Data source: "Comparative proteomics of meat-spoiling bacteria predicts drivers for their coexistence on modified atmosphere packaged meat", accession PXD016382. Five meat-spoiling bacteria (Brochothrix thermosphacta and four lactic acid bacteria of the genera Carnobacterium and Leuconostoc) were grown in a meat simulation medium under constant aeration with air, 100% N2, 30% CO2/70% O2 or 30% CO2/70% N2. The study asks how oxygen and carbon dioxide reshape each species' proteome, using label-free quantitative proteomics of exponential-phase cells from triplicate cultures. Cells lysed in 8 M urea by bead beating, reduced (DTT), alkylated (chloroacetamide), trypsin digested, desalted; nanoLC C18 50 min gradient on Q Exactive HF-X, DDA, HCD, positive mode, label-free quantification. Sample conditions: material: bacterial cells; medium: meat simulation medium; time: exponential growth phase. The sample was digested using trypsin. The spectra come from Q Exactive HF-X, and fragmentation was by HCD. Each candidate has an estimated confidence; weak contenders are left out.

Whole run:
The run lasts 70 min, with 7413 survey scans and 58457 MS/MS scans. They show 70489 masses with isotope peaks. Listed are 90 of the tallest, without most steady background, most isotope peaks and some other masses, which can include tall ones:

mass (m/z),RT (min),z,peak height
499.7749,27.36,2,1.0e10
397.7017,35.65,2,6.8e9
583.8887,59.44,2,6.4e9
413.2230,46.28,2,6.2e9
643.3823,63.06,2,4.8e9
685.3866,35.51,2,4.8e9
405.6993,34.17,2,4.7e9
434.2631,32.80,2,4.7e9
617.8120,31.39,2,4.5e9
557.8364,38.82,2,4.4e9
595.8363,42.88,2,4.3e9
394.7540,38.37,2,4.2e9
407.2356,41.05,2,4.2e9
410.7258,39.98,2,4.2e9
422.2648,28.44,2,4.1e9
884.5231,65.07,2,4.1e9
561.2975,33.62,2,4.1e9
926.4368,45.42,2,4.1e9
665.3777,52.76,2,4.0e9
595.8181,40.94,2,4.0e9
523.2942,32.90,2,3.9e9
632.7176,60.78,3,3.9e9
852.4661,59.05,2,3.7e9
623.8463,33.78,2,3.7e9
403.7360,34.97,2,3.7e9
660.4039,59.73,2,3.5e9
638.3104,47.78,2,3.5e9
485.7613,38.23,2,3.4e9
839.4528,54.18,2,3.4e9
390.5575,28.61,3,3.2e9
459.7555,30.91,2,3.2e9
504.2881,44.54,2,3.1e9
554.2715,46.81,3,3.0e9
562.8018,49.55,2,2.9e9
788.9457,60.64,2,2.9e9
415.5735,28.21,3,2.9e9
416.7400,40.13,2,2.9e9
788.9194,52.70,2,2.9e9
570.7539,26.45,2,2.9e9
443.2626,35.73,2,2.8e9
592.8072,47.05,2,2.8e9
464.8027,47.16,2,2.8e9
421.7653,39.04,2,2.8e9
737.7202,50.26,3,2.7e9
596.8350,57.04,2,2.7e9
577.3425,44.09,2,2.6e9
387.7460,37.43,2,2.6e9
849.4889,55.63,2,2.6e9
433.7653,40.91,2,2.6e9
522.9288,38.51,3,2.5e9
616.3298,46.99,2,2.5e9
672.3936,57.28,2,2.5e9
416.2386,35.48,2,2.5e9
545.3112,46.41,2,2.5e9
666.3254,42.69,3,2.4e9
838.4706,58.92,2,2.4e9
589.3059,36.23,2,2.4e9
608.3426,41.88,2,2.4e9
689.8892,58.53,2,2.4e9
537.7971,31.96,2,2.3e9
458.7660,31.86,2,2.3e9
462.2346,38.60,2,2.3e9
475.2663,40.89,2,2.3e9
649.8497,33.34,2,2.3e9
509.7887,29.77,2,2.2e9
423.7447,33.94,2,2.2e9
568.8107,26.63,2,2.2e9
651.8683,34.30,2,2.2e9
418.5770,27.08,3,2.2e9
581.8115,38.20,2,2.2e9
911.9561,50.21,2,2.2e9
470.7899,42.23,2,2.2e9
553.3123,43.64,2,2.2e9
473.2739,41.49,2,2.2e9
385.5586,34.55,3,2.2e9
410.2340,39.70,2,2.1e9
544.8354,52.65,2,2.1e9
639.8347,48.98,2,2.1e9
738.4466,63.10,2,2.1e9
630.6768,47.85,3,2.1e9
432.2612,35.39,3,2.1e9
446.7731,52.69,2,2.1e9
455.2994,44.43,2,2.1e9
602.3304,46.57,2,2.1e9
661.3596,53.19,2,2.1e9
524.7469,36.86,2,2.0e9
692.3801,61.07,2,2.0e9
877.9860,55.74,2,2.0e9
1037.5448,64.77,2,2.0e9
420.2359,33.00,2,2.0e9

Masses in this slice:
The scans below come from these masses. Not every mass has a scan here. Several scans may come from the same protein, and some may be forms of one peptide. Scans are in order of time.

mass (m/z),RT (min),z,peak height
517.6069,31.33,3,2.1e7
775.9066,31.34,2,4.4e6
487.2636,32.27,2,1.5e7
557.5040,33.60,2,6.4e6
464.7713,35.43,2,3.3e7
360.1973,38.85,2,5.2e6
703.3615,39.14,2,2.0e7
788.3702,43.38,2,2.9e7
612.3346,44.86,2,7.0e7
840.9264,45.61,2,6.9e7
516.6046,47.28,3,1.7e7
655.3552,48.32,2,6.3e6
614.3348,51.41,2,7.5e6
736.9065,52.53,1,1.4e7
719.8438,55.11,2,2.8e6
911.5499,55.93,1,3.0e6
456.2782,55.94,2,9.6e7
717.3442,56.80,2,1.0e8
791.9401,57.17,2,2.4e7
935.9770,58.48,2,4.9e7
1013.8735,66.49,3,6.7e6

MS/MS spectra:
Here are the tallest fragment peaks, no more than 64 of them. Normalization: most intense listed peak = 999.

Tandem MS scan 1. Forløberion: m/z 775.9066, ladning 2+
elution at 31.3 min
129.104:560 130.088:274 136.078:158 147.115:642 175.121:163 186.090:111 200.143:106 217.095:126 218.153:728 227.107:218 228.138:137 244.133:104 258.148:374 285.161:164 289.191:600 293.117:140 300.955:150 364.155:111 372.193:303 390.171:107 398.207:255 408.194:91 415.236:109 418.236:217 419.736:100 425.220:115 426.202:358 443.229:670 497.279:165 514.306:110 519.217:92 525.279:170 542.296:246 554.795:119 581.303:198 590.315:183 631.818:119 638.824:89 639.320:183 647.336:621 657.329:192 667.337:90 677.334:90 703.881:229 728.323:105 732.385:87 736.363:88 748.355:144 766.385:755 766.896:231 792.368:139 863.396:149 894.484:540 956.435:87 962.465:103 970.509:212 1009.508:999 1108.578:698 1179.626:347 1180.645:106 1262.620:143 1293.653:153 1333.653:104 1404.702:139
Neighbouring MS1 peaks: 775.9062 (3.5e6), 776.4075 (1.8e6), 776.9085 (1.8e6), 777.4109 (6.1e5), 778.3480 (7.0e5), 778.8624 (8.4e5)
Candidate: SGLNAVDKGQYEAAK (confidence 99%)
Labelled peaks:
y(1)-18: 129.10
y(1)-17: 130.09
Imm-Y: 136.08
y(1): 147.12
internal-NA: 186.09
y(2)-18: 200.14
y(2): 218.15
internal-LN: 228.14
internal-DK: 244.13
b(3): 258.15
internal-GLN: 285.16
y(3): 289.19
internal-YE: 293.12
internal-YEA: 364.16
b(4): 372.19
a(5): 415.24
y(4): 418.24
b(5)-18: 425.22
b(5)-17: 426.20
b(5): 443.23
a(6): 514.31
b(6)-17: 525.28
b(6): 542.30
y(10)^2: 554.80
y(5): 581.30
y(11)^2: 590.32
b(12)^2: 631.82
y(12)-17^2: 638.82
b(7)-18: 639.32
y(12)^2: 647.34
b(7): 657.33
b(13)^2: 667.34
y(13)^2: 703.88
y(14)^2: 732.39
y(7): 766.39
parent-18^2: 766.90
y(8): 894.48
b(10): 970.51
y(9): 1009.51
y(10): 1108.58
y(11): 1179.63
b(12): 1262.62
y(12): 1293.65
b(13): 1333.65
b(14): 1404.70

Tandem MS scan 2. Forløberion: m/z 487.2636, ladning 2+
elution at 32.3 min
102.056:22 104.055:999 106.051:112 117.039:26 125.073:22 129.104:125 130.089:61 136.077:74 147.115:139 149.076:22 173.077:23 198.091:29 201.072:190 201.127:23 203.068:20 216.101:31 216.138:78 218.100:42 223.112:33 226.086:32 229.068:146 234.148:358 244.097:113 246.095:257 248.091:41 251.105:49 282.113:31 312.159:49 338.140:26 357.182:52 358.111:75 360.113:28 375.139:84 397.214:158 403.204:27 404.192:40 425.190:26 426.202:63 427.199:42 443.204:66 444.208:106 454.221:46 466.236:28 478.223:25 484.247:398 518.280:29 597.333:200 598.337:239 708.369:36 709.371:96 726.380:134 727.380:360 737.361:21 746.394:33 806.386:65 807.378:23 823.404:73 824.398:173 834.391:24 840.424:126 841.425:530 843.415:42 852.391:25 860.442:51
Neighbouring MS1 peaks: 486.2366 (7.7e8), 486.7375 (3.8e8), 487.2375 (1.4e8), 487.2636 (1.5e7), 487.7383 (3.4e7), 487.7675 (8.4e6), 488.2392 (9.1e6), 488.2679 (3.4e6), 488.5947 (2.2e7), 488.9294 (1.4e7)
Candidate: INDISHFK (confidence 90%)
Labelled peaks:
y(1)-17: 130.09
y(1): 147.12
y(4): 518.28
y(6): 746.39
y(7)-17: 843.42
y(7): 860.44

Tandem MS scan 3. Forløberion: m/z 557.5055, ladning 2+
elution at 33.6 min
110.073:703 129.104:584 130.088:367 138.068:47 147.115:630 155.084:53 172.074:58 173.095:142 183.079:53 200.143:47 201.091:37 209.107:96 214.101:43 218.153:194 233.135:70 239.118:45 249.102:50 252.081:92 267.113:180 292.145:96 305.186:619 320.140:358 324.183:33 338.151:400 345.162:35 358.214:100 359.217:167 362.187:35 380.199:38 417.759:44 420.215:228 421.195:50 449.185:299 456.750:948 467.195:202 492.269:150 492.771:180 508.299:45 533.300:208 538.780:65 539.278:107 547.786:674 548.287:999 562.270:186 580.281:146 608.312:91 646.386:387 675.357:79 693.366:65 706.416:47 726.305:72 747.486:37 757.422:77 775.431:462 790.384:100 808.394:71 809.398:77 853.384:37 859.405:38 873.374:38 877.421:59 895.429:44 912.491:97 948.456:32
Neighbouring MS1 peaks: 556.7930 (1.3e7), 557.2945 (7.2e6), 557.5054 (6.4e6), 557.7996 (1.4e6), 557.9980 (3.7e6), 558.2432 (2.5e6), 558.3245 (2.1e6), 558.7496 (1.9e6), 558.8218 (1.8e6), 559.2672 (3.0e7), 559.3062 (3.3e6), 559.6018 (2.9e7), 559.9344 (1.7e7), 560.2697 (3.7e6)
Candidate: unknown

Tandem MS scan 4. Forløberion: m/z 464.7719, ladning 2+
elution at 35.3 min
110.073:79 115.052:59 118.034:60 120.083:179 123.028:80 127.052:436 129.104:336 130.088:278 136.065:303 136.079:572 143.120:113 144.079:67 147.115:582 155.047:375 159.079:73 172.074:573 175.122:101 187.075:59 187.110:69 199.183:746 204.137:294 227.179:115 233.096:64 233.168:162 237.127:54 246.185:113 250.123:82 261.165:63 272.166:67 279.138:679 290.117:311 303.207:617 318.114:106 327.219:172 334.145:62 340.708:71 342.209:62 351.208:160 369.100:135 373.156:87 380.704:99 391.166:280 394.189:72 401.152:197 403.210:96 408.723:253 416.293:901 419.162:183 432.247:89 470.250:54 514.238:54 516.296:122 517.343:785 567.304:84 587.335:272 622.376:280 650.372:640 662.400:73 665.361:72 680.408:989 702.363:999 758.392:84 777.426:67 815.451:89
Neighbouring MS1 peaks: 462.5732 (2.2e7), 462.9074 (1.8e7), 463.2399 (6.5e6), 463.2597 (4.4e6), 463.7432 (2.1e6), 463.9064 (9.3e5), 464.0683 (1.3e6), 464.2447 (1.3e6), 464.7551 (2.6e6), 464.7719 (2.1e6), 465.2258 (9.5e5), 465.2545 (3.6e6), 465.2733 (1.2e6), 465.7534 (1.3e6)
Candidate: LIDAINNR (confidence 99%)
Labelled peaks:
y(1): 175.12
a(2): 199.18
b(2): 227.18
b(3): 342.21
y(3): 403.21
y(4): 516.30
y(5): 587.34
y(6): 702.36
y(7): 815.45

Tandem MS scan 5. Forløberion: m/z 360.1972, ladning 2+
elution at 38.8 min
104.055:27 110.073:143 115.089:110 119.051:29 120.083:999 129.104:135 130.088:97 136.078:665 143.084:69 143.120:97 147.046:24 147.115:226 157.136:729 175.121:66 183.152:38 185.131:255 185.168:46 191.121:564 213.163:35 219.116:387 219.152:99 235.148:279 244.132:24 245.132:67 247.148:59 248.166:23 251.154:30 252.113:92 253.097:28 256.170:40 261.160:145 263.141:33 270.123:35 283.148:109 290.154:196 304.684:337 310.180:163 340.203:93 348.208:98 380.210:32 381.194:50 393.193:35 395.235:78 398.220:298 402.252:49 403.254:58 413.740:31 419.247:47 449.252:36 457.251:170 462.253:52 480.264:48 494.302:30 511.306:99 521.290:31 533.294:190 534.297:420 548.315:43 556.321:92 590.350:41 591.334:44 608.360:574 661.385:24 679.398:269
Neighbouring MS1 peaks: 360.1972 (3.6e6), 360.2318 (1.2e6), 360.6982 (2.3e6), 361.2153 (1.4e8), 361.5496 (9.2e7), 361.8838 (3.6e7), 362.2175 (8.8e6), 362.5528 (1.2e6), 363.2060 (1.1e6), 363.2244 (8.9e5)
Candidate: unidentified

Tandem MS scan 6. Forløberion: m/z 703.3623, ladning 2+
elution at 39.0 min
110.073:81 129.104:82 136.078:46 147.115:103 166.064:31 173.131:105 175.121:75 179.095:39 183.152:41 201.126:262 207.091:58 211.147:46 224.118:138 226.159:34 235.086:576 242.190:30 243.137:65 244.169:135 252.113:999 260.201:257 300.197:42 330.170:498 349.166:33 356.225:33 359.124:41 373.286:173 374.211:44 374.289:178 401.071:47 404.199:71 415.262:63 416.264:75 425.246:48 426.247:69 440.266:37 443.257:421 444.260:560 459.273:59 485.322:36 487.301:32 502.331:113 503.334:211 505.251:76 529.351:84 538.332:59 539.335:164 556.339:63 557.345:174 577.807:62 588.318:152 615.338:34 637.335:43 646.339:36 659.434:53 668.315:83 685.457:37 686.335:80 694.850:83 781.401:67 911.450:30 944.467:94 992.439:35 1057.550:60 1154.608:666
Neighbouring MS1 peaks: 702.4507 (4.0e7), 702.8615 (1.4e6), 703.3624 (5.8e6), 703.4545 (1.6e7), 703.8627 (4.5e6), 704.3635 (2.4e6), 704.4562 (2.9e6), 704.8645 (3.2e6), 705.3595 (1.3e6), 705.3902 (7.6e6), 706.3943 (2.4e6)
Candidate: NHPLYLYTC(cam)PK (confidence 99%)
Labelled peaks:
Imm-H: 110.07
y(1)-18: 129.10
Imm-Y: 136.08
y(1): 147.12
internal-PL-28: 183.15
internal-PL: 211.15
a(2): 224.12
y(2)-18: 226.16
b(2)-17: 235.09
y(2): 244.17
b(2): 252.11
b(3): 349.17
internal-PLY: 374.21
y(3): 404.20
internal-PLYL: 487.30
y(4): 505.25
y(9)^2: 577.81
y(10)-18^2: 637.34
y(10)^2: 646.34
y(5): 668.32
parent-17^2: 694.85
y(6): 781.40
y(7): 944.47
y(8): 1057.55
y(9): 1154.61

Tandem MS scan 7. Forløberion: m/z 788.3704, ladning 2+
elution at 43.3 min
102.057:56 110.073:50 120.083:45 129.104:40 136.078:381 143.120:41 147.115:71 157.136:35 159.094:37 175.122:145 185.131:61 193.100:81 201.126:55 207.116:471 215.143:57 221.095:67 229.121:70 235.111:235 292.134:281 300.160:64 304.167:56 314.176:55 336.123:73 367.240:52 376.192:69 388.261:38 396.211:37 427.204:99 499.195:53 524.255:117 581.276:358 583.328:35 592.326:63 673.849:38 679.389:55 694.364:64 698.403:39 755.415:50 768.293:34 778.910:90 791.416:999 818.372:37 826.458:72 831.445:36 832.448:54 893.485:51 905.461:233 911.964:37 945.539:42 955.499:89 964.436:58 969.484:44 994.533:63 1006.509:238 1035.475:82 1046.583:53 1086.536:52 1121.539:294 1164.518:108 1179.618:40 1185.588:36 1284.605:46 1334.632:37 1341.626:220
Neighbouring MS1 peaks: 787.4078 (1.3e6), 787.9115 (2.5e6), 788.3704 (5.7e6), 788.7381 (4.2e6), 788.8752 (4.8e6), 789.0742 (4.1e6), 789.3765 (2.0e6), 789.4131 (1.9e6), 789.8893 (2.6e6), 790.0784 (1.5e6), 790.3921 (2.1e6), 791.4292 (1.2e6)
Candidate: AYGYDTNPIGGYER (confidence 99%)
Labelled peaks:
Imm-E: 102.06
Imm-Y: 136.08
y(1): 175.12
internal-YG-28: 193.10
a(2): 207.12
internal-YG: 221.10
b(2): 235.11
b(3): 292.13
y(2): 304.17
internal-GYD: 336.12
y(7)^2: 396.21
y(4): 524.26
y(5): 581.28
y(6): 694.36
b(7)-17: 768.29
y(7): 791.42
y(8): 905.46
y(9): 1006.51
y(10): 1121.54
y(11): 1284.61
y(12): 1341.63

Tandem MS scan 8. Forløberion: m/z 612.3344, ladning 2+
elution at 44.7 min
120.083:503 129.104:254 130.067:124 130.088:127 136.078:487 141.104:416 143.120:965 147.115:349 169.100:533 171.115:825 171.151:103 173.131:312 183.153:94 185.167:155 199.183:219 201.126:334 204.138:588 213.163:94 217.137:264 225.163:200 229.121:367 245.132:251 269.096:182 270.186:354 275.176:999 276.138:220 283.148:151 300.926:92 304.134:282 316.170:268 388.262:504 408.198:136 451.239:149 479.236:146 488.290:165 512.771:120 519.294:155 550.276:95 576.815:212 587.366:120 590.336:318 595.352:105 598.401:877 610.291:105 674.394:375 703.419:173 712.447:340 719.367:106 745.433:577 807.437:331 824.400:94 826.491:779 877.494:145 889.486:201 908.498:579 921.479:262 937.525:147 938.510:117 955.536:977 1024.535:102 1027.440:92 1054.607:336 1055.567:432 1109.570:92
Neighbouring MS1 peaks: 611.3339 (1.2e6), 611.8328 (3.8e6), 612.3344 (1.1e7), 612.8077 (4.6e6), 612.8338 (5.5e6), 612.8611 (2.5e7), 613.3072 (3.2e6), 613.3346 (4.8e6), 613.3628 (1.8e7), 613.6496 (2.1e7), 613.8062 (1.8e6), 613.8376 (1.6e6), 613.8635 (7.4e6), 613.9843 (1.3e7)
Candidate: APFYASVGNAVK (confidence 99%)
Labelled peaks:
Imm-F: 120.08
y(1)-18: 129.10
y(1)-17: 130.09
Imm-Y: 136.08
a(2): 141.10
y(1): 147.12
b(2): 169.10
b(3): 316.17
internal-PFY: 408.20
a(4): 451.24
b(4): 479.24
y(5): 488.29
b(5): 550.28
y(11)^2: 576.82
y(6): 587.37
y(7): 674.39
y(8): 745.43
y(9): 908.50
y(10): 1055.57
Likely interfering peptide: GLVENNPIIAGK (2+), giving b(2) 171.12, y(2) 204.14, b(3) 270.19, y(3) 275.18, y(4) 388.26, y(6) 598.40, y(7) 712.45, y(8) 826.49, y(9) 955.54, y(10) 1054.61

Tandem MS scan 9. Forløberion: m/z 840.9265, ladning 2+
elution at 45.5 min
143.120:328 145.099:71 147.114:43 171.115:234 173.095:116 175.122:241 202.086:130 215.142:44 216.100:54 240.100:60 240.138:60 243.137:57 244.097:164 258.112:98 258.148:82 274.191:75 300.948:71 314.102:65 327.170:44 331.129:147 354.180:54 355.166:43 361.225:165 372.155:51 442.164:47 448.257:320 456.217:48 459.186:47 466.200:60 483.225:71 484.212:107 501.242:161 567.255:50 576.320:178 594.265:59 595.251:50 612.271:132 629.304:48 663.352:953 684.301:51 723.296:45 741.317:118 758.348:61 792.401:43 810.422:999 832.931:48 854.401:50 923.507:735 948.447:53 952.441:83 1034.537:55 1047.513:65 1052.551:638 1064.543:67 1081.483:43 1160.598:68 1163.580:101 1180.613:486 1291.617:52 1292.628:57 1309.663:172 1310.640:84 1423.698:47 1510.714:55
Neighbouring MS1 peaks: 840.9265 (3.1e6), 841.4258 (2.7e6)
Candidate: GLSNEQELFSQSSVR (confidence 99%)
Labelled peaks:
a(2): 143.12
b(2): 171.12
y(1): 175.12
internal-SN: 202.09
internal-EL-28: 215.14
internal-SQ: 216.10
internal-EQ-18: 240.10
b(3)-18: 240.14
internal-EL: 243.14
internal-NE: 244.10
internal-EQ: 258.11
b(3): 258.15
y(2): 274.19
internal-SNE: 331.13
b(4)-18: 354.18
b(4)-17: 355.17
y(3): 361.23
internal-NEQ: 372.16
y(4): 448.26
b(5)-18: 483.23
b(5)-17: 484.21
b(5): 501.24
y(5): 576.32
b(6)-17: 612.27
b(6): 629.30
y(6): 663.35
b(7)-17: 741.32
b(7): 758.35
y(7): 810.42
b(8)-17: 854.40
y(8): 923.51
y(9)-18: 1034.54
y(9): 1052.55
y(10)-17: 1163.58
y(10): 1180.61
y(11)-17: 1292.63
y(11): 1309.66
y(12): 1423.70

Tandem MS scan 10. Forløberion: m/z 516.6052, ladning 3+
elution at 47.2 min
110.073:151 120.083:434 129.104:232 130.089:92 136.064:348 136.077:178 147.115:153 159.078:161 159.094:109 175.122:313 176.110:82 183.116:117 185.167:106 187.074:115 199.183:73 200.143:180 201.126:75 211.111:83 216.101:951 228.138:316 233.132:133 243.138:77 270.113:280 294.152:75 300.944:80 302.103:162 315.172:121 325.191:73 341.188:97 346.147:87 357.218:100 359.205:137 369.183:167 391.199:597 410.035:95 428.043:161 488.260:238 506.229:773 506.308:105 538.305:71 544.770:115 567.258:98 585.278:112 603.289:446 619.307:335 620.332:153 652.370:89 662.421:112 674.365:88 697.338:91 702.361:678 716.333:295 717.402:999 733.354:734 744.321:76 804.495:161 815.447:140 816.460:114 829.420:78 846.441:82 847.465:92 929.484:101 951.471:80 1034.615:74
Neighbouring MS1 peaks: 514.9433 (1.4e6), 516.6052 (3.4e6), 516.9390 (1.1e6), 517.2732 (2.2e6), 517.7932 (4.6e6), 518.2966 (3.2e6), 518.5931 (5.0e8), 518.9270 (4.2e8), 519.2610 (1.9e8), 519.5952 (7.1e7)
Candidate: KEVMDVLNIDSER (confidence 99%)
Labelled peaks:
y(1): 175.12
internal-VMD: 346.15
b(3): 357.22
y(3): 391.20
b(4): 488.26
y(4): 506.23
b(5)-18: 585.28
b(5): 603.29
y(5): 619.31
a(6): 674.37
b(6): 702.36
y(6)-17: 716.33
y(6): 733.35
b(7): 815.45
y(7)-17: 829.42
y(7): 846.44
b(8): 929.48

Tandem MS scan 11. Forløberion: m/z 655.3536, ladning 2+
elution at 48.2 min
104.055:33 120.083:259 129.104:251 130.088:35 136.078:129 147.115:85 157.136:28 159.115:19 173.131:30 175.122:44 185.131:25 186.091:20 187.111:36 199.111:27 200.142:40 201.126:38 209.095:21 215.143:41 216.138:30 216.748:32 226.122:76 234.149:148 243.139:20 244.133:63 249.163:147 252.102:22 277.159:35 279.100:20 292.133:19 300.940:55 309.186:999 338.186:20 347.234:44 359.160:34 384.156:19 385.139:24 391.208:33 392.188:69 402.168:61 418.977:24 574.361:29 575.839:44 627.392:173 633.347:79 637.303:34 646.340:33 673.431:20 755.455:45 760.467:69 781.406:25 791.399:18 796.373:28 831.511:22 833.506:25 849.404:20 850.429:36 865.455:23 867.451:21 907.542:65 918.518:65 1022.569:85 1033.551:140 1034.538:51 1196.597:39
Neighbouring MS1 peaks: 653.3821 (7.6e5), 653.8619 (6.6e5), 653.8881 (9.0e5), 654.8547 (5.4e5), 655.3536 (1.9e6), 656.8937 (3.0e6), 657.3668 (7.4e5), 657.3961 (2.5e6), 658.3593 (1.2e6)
Candidate: IYDYQPEILR (confidence 99%)
Labelled peaks:
Imm-Y: 136.08
y(1): 175.12
a(2): 249.16
b(2): 277.16
b(3): 392.19
y(5): 627.39
y(6): 755.46
y(7): 918.52
y(8): 1033.55

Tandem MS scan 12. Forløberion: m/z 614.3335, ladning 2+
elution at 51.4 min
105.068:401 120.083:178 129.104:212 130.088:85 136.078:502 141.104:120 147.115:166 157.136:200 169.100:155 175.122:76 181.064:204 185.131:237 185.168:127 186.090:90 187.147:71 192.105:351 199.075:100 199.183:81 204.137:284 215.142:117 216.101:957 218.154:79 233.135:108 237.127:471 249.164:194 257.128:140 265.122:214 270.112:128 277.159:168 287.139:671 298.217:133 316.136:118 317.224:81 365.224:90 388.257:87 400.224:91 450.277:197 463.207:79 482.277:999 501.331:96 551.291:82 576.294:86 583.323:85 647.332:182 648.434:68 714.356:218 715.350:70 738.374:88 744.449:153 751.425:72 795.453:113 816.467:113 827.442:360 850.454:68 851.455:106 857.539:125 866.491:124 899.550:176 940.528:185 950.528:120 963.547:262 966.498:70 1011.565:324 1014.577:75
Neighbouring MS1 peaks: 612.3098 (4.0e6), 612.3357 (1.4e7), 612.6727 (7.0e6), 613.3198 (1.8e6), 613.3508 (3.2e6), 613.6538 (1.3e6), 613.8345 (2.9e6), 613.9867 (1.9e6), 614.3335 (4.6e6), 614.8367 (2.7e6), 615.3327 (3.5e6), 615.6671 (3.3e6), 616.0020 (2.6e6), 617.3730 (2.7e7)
Candidate: YTPAM(ox)FIAIGK (confidence 99%)
Labelled peaks:
Imm-F: 120.08
y(1)-18: 129.10
y(1)-17: 130.09
Imm-Y: 136.08
y(1): 147.12
y(2): 204.14
a(2): 237.13
b(2): 265.12
internal-IAI: 298.22
internal-PAM(ox): 316.14
y(3): 317.22
y(4): 388.26
y(9)-64^2: 450.28
internal-PAM(ox)F: 463.21
y(9)^2: 482.28
internal-PAM(ox)FI: 576.29
internal-PAM(ox)FIA: 647.33
y(7): 795.45
y(8): 866.49
y(9)-64: 899.55
y(9): 963.55

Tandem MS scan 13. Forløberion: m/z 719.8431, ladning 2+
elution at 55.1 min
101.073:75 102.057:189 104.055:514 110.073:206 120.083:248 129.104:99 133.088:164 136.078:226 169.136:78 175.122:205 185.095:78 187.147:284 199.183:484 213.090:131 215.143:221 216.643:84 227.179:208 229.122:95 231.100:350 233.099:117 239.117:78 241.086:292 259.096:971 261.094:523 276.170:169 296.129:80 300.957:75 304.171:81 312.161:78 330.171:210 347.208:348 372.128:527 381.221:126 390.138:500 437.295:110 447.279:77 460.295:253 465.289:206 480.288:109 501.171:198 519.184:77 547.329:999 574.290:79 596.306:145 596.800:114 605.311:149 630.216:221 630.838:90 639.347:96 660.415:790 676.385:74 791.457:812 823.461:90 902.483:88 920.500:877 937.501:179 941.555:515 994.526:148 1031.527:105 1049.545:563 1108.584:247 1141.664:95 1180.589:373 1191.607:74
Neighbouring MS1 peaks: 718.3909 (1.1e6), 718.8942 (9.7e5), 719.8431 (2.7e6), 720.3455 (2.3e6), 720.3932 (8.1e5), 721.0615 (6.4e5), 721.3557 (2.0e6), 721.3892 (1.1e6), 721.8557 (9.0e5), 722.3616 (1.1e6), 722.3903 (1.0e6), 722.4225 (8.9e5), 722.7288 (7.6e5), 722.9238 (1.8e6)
Candidate: EEMEEMLSLATR (confidence 99%)
Labelled peaks:
a(1): 102.06
Imm-M: 104.06
y(1): 175.12
a(2): 231.10
internal-EM-28: 233.10
b(2)-18: 241.09
b(2): 259.10
internal-EM: 261.09
y(2): 276.17
y(3): 347.21
b(3)-18: 372.13
b(3): 390.14
y(4): 460.30
b(4)-18: 501.17
b(4): 519.18
y(5): 547.33
b(5)-18: 630.22
y(6): 660.42
y(7): 791.46
y(8)-18: 902.48
y(8): 920.50
y(9)-18: 1031.53
y(9): 1049.55
y(10): 1180.59

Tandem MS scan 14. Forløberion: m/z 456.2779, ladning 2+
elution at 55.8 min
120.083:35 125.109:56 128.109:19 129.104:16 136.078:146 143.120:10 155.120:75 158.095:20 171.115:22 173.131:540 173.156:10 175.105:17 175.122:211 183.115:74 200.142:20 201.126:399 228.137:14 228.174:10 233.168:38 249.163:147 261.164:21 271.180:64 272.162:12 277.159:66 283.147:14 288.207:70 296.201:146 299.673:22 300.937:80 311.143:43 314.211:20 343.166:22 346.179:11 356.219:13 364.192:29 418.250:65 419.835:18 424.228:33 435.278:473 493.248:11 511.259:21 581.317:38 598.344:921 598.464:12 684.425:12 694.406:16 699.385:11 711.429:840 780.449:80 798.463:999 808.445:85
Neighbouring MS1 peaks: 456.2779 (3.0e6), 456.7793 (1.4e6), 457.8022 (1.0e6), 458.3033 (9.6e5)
Candidate: LSLYFIR (confidence 99%)
Labelled peaks:
Imm-F: 120.08
Imm-Y: 136.08
y(1)-17: 158.10
a(2): 173.13
y(1): 175.12
b(2)-18: 183.12
b(2): 201.13
internal-FI-28: 233.17
internal-LY-28: 249.16
internal-FI: 261.16
y(2)-17: 271.18
internal-LY: 277.16
internal-YF-28: 283.15
y(2): 288.21
b(3)-18: 296.20
y(4)^2: 299.67
internal-YF: 311.14
b(3): 314.21
internal-SLY-18: 346.18
y(5)^2: 356.22
internal-SLY: 364.19
y(3)-17: 418.25
internal-LYF: 424.23
y(3): 435.28
internal-SLYF: 511.26
y(4)-17: 581.32
y(4): 598.34
y(5)-17: 694.41
y(5): 711.43
y(6)-18: 780.45
y(6): 798.46

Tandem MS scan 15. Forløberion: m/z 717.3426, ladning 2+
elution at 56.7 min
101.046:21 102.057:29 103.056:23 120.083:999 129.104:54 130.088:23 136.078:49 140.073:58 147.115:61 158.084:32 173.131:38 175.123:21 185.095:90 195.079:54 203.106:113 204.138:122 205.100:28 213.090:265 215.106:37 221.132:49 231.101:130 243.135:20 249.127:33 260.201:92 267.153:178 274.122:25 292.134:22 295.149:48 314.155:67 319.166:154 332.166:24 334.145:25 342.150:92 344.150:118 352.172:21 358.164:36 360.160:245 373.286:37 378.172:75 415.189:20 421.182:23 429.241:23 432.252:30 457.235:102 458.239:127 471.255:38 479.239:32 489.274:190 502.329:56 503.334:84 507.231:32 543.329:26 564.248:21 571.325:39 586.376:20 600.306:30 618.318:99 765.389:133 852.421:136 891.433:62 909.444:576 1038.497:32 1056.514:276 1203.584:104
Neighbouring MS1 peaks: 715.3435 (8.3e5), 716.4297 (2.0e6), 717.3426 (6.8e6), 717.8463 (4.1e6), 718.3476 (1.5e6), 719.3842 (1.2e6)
Candidate: ETFFGSFEGLDGK (confidence 99%)
Labelled peaks:
a(1): 102.06
Imm-F: 120.08
y(1)-18: 129.10
y(1)-17: 130.09
y(1): 147.12
a(2): 203.11
y(2): 204.14
internal-FG: 205.10
b(2)-18: 213.09
internal-TF-28: 221.13
b(2): 231.10
internal-TF: 249.13
internal-FF-28: 267.15
internal-FGS-18: 274.12
internal-FGS: 292.13
internal-FF: 295.15
y(3): 319.17
internal-FEG: 334.15
internal-FFG: 352.17
b(3)-18: 360.16
b(3): 378.17
internal-EGLD: 415.19
y(4): 432.25
y(5): 489.27
b(4)-18: 507.23
b(5)-18: 564.25
y(6)-18: 600.31
y(6): 618.32
y(7): 765.39
y(8): 852.42
y(9)-18: 891.43
y(9): 909.44
y(10)-18: 1038.50
y(10): 1056.51
y(11): 1203.58

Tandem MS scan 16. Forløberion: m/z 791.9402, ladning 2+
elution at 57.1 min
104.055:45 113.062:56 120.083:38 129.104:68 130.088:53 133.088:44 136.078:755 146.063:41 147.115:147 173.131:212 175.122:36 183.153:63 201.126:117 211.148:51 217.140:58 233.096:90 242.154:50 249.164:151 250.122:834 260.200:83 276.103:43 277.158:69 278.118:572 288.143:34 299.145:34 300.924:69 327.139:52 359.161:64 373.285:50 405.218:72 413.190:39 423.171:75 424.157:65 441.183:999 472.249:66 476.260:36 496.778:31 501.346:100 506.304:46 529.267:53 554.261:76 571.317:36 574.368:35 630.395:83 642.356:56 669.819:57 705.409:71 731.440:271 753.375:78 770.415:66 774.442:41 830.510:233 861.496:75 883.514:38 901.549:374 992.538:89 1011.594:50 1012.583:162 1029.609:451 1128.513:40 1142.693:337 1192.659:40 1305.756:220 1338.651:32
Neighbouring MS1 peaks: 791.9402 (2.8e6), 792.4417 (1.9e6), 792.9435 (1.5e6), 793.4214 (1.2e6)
Candidate: NYYIQAVTEQIIK (confidence 99%)
Labelled peaks:
y(1)-18: 129.10
y(1)-17: 130.09
Imm-Y: 136.08
y(1): 147.12
internal-VT-28: 173.13
internal-VT: 201.13
internal-IQ: 242.15
internal-YI-28: 249.16
a(2): 250.12
y(2): 260.20
internal-YI: 277.16
b(2): 278.12
internal-YY-28: 299.15
internal-YY: 327.14
internal-TEQ: 359.16
y(3): 373.29
internal-YIQ: 405.22
a(3): 413.19
b(3)-18: 423.17
b(3)-17: 424.16
b(3): 441.18
internal-TEQI: 472.25
internal-YIQA: 476.26
y(4): 501.35
y(9)-18^2: 506.30
y(5): 630.40
y(6): 731.44
y(7): 830.51
y(8): 901.55
y(9)-18: 1011.59
y(9)-17: 1012.58
y(9): 1029.61
y(10): 1142.69
y(11): 1305.76

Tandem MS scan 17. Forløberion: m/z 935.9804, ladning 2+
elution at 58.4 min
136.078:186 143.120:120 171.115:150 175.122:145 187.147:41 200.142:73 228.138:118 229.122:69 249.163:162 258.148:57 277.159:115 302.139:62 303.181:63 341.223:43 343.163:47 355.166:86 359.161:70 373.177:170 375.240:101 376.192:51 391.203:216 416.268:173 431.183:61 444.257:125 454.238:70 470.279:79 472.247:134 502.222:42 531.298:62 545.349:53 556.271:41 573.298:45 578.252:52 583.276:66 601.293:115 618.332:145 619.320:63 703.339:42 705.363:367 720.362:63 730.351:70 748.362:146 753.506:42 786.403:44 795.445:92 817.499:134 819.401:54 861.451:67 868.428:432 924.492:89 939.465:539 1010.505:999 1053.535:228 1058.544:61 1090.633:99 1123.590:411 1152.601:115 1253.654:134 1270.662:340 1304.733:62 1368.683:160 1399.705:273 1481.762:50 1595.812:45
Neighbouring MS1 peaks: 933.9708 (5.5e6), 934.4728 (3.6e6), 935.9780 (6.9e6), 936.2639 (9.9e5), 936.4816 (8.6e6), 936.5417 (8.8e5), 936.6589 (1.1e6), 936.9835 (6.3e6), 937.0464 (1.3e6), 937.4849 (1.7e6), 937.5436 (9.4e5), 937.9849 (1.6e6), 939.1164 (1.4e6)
Candidate: GLSDVEFIAAYSSDLQR (confidence 99%)
Labelled peaks:
Imm-Y: 136.08
a(2): 143.12
b(2): 171.12
y(1): 175.12
internal-VE: 229.12
b(3): 258.15
internal-SDV: 302.14
y(2): 303.18
b(4)-18: 355.17
b(4): 373.18
internal-VEF: 376.19
y(3): 416.27
internal-SDVE: 431.18
b(5)-18: 454.24
b(5): 472.25
y(4): 531.30
a(6): 573.30
b(6)-18: 583.28
b(6): 601.29
y(5): 618.33
y(6): 705.36
a(7): 720.36
b(7)-18: 730.35
b(7): 748.36
b(8): 861.45
y(7): 868.43
y(8): 939.47
y(9): 1010.51
y(10): 1123.59
y(11): 1270.66
y(12): 1399.71
y(13)-17: 1481.76
Likely interfering peptide: LLNNLDVSSVPTLM(ox)VIK (2+), giving b(3) 341.22, y(7) 817.50, y(10) 1090.63, y(12) 1304.73

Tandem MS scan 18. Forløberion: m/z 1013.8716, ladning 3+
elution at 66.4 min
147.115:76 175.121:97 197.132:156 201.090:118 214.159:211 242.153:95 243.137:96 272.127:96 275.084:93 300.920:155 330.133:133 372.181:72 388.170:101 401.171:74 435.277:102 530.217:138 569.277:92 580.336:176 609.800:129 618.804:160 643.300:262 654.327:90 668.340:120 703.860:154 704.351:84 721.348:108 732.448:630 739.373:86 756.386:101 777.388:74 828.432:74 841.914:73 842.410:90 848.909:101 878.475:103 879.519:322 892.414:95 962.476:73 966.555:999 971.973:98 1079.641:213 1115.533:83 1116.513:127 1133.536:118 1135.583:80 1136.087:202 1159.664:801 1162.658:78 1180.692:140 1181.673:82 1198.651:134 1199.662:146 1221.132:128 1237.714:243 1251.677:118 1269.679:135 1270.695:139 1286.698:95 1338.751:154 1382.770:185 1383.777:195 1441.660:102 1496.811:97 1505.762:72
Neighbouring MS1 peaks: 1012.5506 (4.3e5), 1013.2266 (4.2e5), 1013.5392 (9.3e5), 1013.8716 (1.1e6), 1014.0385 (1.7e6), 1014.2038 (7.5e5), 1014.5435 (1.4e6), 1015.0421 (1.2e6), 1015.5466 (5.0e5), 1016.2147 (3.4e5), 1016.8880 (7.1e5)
Candidate: QIDSFEYHLPVELETGTISFPTVFIR picked at isotope +1 (confidence 90%)
Labelled peaks:
y(1): 175.12
internal-PV: 197.13
a(2): 214.16
b(2): 242.15
internal-EL: 243.14
internal-ELE: 372.18
y(3): 435.28
b(12)-17^2: 721.35
y(6): 732.45
b(13)-18^2: 777.39
b(14)-18^2: 841.91
b(14)-17^2: 842.41
y(7): 879.52
y(8): 966.56
b(17)-17^2: 971.97
y(9): 1079.64
b(9)-18: 1115.53
b(9)-17: 1116.51
b(9): 1133.54
y(10): 1180.69
y(11): 1237.71
y(12): 1338.75

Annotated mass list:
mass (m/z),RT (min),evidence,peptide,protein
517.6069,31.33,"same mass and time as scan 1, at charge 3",SGLNAVDKGQYEAAK,artQ
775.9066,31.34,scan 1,SGLNAVDKGQYEAAK,artQ
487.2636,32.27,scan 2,INDISHFK,"phosphoglycerate mutase (2,3-diphosphoglycerate-dependent) (A0A1D2LUP8)"
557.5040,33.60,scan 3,not assigned,-
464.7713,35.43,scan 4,LIDAINNR,ydgI
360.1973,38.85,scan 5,not assigned,-
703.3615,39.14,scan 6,NHPLYLYTC(cam)PK,DUF2197 domain-containing protein (A0A291KDZ4)
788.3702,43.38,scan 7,AYGYDTNPIGGYER,ydgI
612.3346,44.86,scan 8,APFYASVGNAVK,pdxT
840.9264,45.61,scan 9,GLSNEQELFSQSSVR,"phosphoglycerate mutase (2,3-diphosphoglycerate-dependent) (A0A1D2LUP8)"
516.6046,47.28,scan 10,KEVMDVLNIDSER,ydgI
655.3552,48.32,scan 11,IYDYQPEILR,Alpha/beta hydrolase (A0A1D2JTM7)
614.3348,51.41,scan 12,YTPAM(ox)FIAIGK,ydgI
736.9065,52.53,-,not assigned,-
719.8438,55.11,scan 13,EEMEEMLSLATR,ydgI
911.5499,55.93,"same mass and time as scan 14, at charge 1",LSLYFIR,"phosphoglycerate mutase (2,3-diphosphoglycerate-dependent) (A0A1D2LUP8)"
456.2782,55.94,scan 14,LSLYFIR,"phosphoglycerate mutase (2,3-diphosphoglycerate-dependent) (A0A1D2LUP8)"
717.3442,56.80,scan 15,ETFFGSFEGLDGK,"phosphoglycerate mutase (2,3-diphosphoglycerate-dependent) (A0A1D2LUP8)"
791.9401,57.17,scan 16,NYYIQAVTEQIIK,ydgI
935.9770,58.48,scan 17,GLSDVEFIAAYSSDLQR,"phosphoglycerate mutase (2,3-diphosphoglycerate-dependent) (A0A1D2LUP8)"
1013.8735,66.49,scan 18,QIDSFEYHLPVELETGTISFPTVFIR picked at isotope +1,pdxT

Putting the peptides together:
- Scans 2, 9, 14, 15 and 17: 5 peptides of phosphoglycerate mutase (2,3-diphosphoglycerate-dependent) (CNY62_04110, A0A1D2LUP8). These scans cover residues 5-11, 45-61, 89-101, 112-126 and 215-222 of its 223 residues.
- Scans 4, 7, 10, 12, 13 and 16: 6 peptides of Nitroreductase family protein (ydgI, A0A1D2KAH3). These scans cover residues 7-14, 29-40, 113-125 and 152-189 of its 218 residues.
- Scans 8 and 18: 2 peptides of glutaminase (pdxT, A0A1D2L149). These scans cover residues 106-143 of its 189 residues.